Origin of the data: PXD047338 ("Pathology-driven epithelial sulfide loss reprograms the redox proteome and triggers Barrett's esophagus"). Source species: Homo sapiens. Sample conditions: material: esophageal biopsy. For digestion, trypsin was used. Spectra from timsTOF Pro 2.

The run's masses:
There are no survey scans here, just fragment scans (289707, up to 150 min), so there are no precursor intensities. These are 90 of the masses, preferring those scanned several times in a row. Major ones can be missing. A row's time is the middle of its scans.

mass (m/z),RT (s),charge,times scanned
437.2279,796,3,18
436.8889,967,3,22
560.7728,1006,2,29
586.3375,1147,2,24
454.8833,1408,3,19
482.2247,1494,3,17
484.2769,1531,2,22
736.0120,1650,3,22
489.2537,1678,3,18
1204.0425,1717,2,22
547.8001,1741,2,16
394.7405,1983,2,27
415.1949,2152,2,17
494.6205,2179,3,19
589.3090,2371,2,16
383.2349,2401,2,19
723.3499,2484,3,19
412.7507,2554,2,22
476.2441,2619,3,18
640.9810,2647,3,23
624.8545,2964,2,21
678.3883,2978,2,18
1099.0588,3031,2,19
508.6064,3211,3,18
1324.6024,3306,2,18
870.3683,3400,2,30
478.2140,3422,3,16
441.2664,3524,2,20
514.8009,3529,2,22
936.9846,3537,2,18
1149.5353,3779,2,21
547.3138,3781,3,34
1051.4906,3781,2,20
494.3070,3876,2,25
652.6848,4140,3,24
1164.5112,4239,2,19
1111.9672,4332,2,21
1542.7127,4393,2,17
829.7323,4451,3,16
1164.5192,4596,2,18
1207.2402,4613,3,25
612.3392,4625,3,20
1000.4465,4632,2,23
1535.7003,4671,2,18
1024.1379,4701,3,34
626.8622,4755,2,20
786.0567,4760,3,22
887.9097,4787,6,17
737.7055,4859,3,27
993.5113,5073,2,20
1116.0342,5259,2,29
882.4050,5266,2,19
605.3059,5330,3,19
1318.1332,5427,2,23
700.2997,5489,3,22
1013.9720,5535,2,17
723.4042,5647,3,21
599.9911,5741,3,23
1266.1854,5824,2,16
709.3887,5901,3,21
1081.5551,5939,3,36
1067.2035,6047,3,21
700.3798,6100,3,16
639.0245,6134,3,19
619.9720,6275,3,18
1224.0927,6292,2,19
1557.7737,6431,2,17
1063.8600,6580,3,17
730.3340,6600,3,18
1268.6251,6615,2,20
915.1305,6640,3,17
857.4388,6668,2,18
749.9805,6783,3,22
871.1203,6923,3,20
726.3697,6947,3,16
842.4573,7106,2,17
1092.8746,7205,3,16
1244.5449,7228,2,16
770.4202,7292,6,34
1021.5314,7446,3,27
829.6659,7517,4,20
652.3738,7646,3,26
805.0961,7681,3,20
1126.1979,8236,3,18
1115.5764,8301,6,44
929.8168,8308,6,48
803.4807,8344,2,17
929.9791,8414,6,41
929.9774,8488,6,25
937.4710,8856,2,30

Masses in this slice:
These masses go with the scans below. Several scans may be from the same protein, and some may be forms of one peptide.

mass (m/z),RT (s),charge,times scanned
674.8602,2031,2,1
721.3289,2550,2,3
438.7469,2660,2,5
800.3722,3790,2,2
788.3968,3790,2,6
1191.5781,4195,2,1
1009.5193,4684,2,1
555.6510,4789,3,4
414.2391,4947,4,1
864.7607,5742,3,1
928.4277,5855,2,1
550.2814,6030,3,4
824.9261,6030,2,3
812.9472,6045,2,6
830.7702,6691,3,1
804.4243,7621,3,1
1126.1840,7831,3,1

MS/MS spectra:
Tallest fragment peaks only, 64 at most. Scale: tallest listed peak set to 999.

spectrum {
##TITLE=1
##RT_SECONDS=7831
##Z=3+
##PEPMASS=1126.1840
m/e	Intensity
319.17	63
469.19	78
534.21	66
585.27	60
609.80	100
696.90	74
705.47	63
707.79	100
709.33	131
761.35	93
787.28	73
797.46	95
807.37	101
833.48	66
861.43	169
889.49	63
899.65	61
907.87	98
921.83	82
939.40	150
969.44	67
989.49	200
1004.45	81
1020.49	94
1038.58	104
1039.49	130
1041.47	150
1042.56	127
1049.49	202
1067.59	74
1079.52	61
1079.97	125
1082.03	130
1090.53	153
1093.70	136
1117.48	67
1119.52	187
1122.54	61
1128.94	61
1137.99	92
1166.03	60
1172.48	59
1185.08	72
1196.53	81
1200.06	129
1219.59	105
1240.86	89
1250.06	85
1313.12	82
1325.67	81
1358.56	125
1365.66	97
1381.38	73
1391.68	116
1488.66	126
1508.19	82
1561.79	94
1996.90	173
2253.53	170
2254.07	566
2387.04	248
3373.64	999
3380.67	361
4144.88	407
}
Candidate: LETTWM[+15.9949]TAVGLSEM[+15.9949]AAEAAYQTGADQASITAR
P(correct): 30%
Alternatives: LETTW[+15.9949]MTAVGLSEM[+15.9949]AAEAAYQTGADQASITAR [10%]; anything else [60%]
Annotated peaks (top candidate): {"861.43": "y8", "989.49": "y10", "1090.53": "y11", "609.80": "y12++", "1049.49": "b9", "1219.59": "b11", "1508.19": "y29-H2O++"}

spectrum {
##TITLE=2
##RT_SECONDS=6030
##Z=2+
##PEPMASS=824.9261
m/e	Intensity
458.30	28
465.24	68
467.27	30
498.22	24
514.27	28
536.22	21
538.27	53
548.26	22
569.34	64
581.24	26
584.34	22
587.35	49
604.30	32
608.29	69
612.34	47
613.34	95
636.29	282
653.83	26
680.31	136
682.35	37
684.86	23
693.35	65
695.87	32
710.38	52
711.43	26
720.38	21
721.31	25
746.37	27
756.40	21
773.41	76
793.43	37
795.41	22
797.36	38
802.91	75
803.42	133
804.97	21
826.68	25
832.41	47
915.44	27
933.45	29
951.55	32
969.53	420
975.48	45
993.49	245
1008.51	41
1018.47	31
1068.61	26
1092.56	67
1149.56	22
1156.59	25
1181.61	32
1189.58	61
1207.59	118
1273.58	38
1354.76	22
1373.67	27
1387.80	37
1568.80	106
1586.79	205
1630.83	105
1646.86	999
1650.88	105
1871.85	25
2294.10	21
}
Candidate: TGAIVDVPVGEELLGR with an aluminium ion in place of three protons (+23.958 Da) (unlocalised)
P(correct): 90%
Annotated peaks: {"458.30": "y4", "587.35": "y5", "773.41": "y7", "969.53": "y9", "1068.61": "y10", "1207.59": "y11", "604.30": "y11++", "653.83": "y12++", "710.38": "y13++", "581.24": "b6", "680.31": "b7", "933.45": "b10", "569.34": "y5-H2O", "756.40": "y7-NH3", "1189.58": "y11-H2O", "915.44": "b10-H2O"}

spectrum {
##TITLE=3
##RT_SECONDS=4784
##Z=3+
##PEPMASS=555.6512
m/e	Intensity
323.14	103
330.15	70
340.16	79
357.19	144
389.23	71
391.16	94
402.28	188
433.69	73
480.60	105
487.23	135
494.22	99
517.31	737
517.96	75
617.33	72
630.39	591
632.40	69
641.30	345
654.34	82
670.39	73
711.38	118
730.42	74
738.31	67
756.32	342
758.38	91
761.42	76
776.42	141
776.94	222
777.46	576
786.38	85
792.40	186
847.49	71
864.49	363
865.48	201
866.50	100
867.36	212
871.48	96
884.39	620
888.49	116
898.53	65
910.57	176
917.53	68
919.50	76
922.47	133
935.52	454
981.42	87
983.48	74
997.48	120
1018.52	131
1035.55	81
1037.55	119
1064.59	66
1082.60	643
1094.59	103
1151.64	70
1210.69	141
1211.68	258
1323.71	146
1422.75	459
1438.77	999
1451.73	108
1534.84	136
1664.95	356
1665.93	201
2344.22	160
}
Candidate: unidentified

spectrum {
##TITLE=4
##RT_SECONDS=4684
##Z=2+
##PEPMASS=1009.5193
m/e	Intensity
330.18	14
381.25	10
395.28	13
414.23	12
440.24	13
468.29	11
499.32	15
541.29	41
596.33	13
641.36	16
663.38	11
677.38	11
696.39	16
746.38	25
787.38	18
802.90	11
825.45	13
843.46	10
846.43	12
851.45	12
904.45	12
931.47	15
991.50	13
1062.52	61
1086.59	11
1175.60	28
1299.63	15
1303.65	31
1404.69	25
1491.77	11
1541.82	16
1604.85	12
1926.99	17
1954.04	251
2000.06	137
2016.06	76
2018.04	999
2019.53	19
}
Candidate: LAQTLSTQLFQM[+15.9949]VHTQR
P(correct): 90%
Annotated peaks: {"541.29": "y4", "787.38": "y6", "1062.52": "y8", "1175.60": "y9", "1303.65": "y10", "1404.69": "y11", "746.38": "y12++", "1604.85": "y13", "802.90": "y13++", "843.46": "b8", "851.45": "y7-CH4SO", "596.33": "b6-H2O", "825.45": "b8-H2O", "1086.59": "b10-NH3", "2018.04": "precursor"}

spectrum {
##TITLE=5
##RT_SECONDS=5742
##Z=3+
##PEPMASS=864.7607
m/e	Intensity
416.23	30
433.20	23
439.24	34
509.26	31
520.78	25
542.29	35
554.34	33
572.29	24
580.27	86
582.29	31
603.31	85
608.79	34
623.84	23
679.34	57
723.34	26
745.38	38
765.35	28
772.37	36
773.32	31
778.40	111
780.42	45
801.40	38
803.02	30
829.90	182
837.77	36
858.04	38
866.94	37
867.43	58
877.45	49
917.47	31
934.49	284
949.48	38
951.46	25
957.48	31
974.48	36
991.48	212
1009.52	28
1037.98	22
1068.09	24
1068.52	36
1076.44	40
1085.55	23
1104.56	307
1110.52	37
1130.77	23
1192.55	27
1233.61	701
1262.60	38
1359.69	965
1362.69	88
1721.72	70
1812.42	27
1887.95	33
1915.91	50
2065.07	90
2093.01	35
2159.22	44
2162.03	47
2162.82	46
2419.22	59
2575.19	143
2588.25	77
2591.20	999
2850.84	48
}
Candidate: SSGLKGM[+15.9949]SLNLEPDNVGVVVFGNDK
P(correct): 90%
Annotated peaks: {"433.20": "y4", "580.27": "y5", "679.34": "y6", "778.40": "y7", "439.24": "y8++", "934.49": "y9", "1359.69": "y13", "801.40": "y15++", "877.45": "b9", "991.48": "b10", "1104.56": "b11", "1233.61": "b12", "723.34": "b14++", "829.90": "b16++", "957.48": "b19++", "917.47": "y9-NH3", "949.48": "y18-H2O++", "608.79": "b12-NH3++"}

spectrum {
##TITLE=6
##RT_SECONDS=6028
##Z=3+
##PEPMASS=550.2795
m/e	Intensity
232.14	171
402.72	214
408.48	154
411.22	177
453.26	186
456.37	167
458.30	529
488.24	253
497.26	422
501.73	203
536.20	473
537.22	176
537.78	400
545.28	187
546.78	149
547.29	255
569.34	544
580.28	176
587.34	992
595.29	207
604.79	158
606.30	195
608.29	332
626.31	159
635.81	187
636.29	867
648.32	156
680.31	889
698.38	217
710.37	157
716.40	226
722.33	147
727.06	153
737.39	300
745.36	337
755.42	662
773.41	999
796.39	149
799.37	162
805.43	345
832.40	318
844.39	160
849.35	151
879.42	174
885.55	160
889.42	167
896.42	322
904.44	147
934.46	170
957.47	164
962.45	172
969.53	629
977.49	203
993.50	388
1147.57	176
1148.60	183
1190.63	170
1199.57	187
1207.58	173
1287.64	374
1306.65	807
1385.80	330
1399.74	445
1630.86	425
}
The same neutral mass and time as scan 2, whose b7, y4, y5, y7, y9, y11 and y13++ are here too. So it is probably the same peptide, although on its own this scan gives no match.
Candidate: unassigned

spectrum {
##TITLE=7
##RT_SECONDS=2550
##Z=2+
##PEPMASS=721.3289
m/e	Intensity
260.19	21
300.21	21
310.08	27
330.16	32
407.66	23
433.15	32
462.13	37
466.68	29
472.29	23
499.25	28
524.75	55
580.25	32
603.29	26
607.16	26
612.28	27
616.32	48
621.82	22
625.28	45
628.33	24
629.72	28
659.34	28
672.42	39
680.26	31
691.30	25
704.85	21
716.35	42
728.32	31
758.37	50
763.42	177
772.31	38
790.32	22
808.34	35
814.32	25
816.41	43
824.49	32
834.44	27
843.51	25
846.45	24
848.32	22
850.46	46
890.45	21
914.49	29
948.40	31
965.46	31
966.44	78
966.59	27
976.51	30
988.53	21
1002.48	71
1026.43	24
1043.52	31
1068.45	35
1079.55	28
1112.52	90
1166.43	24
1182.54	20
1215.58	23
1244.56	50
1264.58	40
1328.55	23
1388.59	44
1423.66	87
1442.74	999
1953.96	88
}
Candidate: LSEM[+15.9949]DSFNNQLK
P(correct): 90%
Annotated peaks: {"260.19": "y2", "763.42": "y6", "965.46": "y8", "1112.52": "y9", "330.16": "b3", "612.28": "y10-H2O++", "1264.58": "y11-CH4SO"}

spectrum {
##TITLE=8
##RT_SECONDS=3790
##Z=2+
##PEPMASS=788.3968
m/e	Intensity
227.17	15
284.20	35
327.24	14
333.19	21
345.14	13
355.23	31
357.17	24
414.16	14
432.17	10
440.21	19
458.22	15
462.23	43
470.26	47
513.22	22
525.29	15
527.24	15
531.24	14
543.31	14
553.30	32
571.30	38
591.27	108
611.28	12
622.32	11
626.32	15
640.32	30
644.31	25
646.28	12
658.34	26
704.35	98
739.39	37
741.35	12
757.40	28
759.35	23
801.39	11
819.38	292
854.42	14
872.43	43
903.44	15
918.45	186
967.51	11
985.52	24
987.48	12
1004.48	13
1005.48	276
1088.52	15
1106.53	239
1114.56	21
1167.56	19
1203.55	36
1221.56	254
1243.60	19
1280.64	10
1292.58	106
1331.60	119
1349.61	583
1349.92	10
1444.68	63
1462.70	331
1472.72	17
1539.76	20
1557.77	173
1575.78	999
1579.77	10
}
Candidate: ILGADTSVDLEETGR
P(correct): 99%
Annotated peaks: {"333.19": "y3", "462.23": "y4", "591.27": "y5", "704.35": "y6", "819.38": "y7", "918.45": "y8", "1005.48": "y9", "1106.53": "y10", "1221.56": "y11", "611.28": "y11++", "1292.58": "y12", "1349.61": "y13", "1462.70": "y14", "227.17": "b2", "284.20": "b3", "355.23": "b4", "470.26": "b5", "571.30": "b6", "658.34": "b7", "757.40": "b8", "872.43": "b9", "985.52": "b10", "1114.56": "b11", "1243.60": "b12", "987.48": "y9-H2O", "1088.52": "y10-H2O", "1203.55": "y11-H2O", "1331.60": "y13-H2O", "1444.68": "y14-H2O", "553.30": "b6-H2O", "640.32": "b7-H2O", "739.39": "b8-H2O", "854.42": "b9-H2O", "967.51": "b10-H2O", "327.24": "a4", "543.31": "a6", "1575.78": "precursor", "345.14": "internal GADT", "357.17": "internal LGAD"}

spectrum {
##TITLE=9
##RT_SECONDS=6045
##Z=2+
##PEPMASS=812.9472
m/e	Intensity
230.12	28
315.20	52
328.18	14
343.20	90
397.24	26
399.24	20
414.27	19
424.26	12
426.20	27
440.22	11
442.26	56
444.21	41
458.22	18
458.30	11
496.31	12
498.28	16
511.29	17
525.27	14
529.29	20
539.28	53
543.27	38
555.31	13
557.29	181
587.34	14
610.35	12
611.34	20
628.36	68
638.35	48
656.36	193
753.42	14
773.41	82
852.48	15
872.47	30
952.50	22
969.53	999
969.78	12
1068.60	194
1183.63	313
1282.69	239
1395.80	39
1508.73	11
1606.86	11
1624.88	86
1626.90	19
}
Compared with scan 2, this peptide measures about 23.96 Da lighter. Recurring here: scan 2's y4, y5, y7, y9 and y10. Shifted by that mass: scan 2's b6 to 557.29, b7 to 656.36, y11 to 1183.63.
Candidate: TGAIVDVPVGEELLGR
P(correct): 99%
Annotated peaks: {"458.30": "y4", "587.34": "y5", "773.41": "y7", "872.47": "y8", "969.53": "y9", "1068.60": "y10", "1183.63": "y11", "1282.69": "y12", "1395.80": "y13", "230.12": "b3", "343.20": "b4", "442.26": "b5", "557.29": "b6", "656.36": "b7", "753.42": "b8", "852.48": "b9", "952.50": "y9-NH3", "424.26": "b5-H2O", "539.28": "b6-H2O", "638.35": "b7-H2O", "315.20": "a4", "414.27": "a5", "529.29": "a6", "628.36": "a7", "1624.88": "precursor", "328.18": "internal IVD"}

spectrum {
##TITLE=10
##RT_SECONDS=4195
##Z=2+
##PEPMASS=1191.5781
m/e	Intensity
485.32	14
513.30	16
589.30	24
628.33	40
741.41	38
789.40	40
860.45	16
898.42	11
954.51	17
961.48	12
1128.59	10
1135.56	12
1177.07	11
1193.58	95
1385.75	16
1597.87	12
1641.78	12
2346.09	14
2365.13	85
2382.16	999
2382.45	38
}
Candidate: AQSLIDLGSSSSTSSTASLSGNSPK
P(correct): 90%
Annotated peaks: {"589.30": "y6", "789.40": "y8", "860.45": "y9", "961.48": "y10", "1135.56": "y12", "1641.78": "y18", "513.30": "b5", "628.33": "b6", "741.41": "b7", "954.51": "b10-H2O", "2382.16": "precursor"}

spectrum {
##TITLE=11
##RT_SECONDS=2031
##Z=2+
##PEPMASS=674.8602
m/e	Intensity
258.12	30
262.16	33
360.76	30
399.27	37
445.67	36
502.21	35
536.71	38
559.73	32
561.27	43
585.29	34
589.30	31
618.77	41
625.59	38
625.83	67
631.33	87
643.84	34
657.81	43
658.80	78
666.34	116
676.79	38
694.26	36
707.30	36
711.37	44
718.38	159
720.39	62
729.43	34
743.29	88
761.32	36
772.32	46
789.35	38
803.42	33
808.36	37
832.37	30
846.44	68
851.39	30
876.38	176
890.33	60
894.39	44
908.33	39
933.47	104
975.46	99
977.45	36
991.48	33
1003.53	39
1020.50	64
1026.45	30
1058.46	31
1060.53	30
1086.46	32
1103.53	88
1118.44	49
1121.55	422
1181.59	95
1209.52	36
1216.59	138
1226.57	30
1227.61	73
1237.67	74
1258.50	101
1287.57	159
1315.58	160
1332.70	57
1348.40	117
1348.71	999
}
Candidate: VKTSSQPGFLER
P(correct): 90%
Annotated peaks: {"718.38": "y6", "846.44": "y7", "933.47": "y8", "1020.50": "y9", "1121.55": "y10", "561.27": "y10++", "631.33": "b6", "1103.53": "y10-H2O", "711.37": "b7-NH3", "666.34": "precursor-NH3++", "1348.71": "precursor"}

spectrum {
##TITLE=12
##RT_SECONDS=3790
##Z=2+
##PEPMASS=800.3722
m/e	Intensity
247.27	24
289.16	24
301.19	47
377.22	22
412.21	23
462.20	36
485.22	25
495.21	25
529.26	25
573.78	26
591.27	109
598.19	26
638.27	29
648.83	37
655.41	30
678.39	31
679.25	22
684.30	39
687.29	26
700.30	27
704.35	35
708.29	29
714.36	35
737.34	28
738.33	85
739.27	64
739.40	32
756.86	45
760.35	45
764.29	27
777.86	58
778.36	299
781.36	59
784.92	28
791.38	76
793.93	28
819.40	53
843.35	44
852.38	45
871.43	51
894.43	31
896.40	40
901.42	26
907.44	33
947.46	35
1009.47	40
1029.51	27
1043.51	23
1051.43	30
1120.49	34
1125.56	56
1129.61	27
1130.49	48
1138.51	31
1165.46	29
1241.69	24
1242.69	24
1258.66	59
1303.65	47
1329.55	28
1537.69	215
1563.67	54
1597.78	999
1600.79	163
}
Candidate: ILGADTSVDLEETGR and an aluminium ion in place of three protons (+23.958 Da), position not fixed by the fragments
P(correct): 40%
Alternatives: anything else [60%]
Annotated peaks: {"591.27": "y5", "704.35": "y6", "819.40": "y7", "687.29": "y13++", "781.36": "b8", "896.40": "b9", "1009.47": "b10", "1138.51": "b11", "901.42": "y8-NH3", "1120.49": "b11-H2O", "791.38": "precursor-H2O++"}

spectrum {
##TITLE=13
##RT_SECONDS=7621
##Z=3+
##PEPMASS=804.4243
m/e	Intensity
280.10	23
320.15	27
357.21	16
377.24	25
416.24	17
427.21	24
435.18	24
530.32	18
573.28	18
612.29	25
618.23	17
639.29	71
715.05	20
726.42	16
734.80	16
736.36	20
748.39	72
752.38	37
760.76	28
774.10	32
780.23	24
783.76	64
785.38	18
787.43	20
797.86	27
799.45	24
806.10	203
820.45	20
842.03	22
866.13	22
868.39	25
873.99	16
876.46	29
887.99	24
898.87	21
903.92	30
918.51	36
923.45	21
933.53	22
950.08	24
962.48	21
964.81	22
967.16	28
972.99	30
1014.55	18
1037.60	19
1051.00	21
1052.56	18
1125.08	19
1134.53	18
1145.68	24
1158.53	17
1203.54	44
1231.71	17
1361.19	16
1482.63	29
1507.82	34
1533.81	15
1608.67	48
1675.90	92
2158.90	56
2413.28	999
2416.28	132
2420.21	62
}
Candidate: no peptide assigned

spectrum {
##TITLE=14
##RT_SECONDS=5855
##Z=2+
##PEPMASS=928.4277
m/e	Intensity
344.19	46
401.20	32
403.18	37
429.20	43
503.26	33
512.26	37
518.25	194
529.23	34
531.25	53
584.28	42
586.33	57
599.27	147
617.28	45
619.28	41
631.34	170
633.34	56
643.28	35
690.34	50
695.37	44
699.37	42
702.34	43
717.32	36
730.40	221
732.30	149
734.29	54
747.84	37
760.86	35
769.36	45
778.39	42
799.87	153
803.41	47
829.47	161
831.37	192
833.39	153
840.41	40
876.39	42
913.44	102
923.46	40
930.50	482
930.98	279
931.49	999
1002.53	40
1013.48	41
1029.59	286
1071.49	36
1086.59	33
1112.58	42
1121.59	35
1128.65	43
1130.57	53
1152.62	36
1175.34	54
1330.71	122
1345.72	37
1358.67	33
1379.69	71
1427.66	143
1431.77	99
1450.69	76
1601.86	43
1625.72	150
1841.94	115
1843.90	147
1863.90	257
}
Candidate: no confident match

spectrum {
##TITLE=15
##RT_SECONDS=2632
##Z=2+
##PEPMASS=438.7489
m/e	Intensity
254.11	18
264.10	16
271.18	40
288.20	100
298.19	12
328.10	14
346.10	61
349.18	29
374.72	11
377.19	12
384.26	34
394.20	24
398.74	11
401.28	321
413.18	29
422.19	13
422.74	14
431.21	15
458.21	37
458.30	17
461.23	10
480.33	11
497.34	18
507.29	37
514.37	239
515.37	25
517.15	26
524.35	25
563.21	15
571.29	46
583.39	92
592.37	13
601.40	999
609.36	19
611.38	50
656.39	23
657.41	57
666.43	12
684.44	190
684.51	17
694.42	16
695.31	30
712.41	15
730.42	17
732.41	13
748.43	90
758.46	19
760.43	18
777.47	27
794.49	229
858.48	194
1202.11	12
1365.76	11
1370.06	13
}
Candidate: QM[+15.9949]SLLLR
P(correct): 99%
Annotated peaks: {"288.20": "y2", "401.28": "y3", "514.37": "y4", "601.40": "y5", "748.43": "y6", "374.72": "y6++", "271.18": "y2-NH3", "384.26": "y3-NH3", "497.34": "y4-NH3", "583.39": "y5-H2O", "684.44": "y6-CH4SO", "730.42": "y6-H2O", "346.10": "b3-NH3", "458.21": "b4-H2O", "571.29": "b5-H2O"}

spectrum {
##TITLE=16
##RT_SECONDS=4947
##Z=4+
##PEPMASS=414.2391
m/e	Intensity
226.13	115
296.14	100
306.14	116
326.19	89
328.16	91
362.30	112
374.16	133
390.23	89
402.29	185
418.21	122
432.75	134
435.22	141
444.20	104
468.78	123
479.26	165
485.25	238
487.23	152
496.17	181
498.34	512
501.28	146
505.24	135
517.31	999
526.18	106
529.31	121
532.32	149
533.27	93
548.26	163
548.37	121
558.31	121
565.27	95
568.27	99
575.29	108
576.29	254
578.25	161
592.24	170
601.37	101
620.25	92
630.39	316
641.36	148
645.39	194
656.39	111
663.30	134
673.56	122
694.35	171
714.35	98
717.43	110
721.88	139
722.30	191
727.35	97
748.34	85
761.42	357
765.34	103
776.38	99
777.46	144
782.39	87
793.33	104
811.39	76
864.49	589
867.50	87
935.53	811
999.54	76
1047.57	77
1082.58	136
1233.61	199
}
Candidate: VLNNKFASFIDKVR as its M+3 isotope
P(correct): 95%
Annotated peaks: {"517.31": "y4", "630.39": "y5", "777.46": "y6", "864.49": "y7", "432.75": "y7++", "935.53": "y8", "1082.58": "y9", "306.14": "internal FAS"}

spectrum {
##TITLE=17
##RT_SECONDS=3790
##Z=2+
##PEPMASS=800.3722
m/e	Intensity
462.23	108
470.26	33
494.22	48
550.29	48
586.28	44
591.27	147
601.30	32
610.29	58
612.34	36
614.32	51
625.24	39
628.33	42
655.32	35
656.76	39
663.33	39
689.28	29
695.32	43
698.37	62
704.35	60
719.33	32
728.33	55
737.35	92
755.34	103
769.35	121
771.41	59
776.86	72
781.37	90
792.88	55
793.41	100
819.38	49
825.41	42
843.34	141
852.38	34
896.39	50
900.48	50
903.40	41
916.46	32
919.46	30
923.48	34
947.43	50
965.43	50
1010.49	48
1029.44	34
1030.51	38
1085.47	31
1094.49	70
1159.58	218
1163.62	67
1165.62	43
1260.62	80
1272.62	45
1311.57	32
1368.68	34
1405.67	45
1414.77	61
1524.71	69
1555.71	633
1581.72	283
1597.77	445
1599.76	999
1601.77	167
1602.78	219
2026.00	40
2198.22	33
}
Candidate: ILGADTSVDLEETGR, carrying an aluminium ion in place of three protons (+23.958 Da) at an undetermined site
P(correct): 40%
Alternatives: anything else [60%]
Annotated peaks: {"462.23": "y4", "591.27": "y5", "704.35": "y6", "843.34": "y7", "1029.44": "y9", "470.26": "b5", "896.39": "b9"}

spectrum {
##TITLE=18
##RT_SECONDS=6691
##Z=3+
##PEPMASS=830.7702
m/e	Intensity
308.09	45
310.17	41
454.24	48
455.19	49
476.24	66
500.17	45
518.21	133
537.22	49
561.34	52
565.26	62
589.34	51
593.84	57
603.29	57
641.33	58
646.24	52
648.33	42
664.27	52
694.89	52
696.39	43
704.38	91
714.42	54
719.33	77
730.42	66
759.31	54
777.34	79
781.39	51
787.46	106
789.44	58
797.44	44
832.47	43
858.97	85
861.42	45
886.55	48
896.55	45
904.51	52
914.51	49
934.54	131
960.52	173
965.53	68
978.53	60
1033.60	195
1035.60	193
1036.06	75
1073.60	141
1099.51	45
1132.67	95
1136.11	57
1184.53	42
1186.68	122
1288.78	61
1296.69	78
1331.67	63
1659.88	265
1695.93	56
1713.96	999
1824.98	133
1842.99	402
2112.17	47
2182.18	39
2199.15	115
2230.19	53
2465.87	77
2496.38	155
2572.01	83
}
Candidate: GM[+31.9898]SLNLEPDNVGVVVFGNDKLIK
P(correct): 35%
Alternatives: anything else [65%]
Annotated peaks: {"787.46": "y7", "934.54": "y8", "1033.60": "y9", "1132.67": "y10", "1288.78": "y12", "1713.96": "y16", "1842.99": "y17", "978.53": "y18++", "308.09": "b3", "777.34": "b7", "1695.93": "y16-H2O", "1824.98": "y17-H2O", "1184.53": "b11-H2O"}

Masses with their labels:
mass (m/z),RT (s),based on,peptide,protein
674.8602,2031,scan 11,VKTSSQPGFLER,TMEM43
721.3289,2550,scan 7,LSEM[+15.9949]DSFNNQLK,ITSN2
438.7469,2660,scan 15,QM[+15.9949]SLLLR,ATP5F1A
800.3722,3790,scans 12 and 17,ILGADTSVDLEETGR + an aluminium ion in place of three protons (+23.958 Da) (site open) (only a guess),"ATP5F1A, if the peptide is right"
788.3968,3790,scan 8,ILGADTSVDLEETGR,ATP5F1A
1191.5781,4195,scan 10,AQSLIDLGSSSSTSSTASLSGNSPK,ITSN2
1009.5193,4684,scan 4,LAQTLSTQLFQM[+15.9949]VHTQR,ARFIP1
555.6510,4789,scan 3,not assigned,-
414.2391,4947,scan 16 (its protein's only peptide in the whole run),VLNNKFASFIDKVR as its M+3 isotope,"KRT73 (or a close relative), a contaminant (rests on one peptide)"
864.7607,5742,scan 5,SSGLKGM[+15.9949]SLNLEPDNVGVVVFGNDK,ATP5F1A
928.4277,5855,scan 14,not assigned,-
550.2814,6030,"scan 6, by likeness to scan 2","TGAIVDVPVGEELLGR plus an aluminium ion in place of three protons (+23.958 Da), site not determined",ATP5F1A
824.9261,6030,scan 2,TGAIVDVPVGEELLGR with an aluminium ion in place of three protons (+23.958 Da) (unlocalised),ATP5F1A
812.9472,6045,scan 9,TGAIVDVPVGEELLGR,ATP5F1A
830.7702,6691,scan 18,GM[+31.9898]SLNLEPDNVGVVVFGNDKLIK (only a guess),"ATP5F1A, if the peptide is right"
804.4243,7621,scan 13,not assigned,-
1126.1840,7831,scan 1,LETTWM[+15.9949]TAVGLSEM[+15.9949]AAEAAYQTGADQASITAR (only a guess),"DIABLO, if the peptide is right"

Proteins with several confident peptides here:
- Scans 2, 5, 8, 9 and 15: 4 peptides of ATP synthase F(1) complex subunit alpha, mitochondrial (ATP5F1A, P25705). These scans cover residues 59-73, 99-123, 134-149 and 323-329 of its 553 residues. Scans 12, 17 and 18 may belong here too.
- Scans 7 and 10: 2 peptides of Intersectin-2 (ITSN2, Q9NZM3). These scans cover residues 208-232 and 610-621 of its 1697 residues.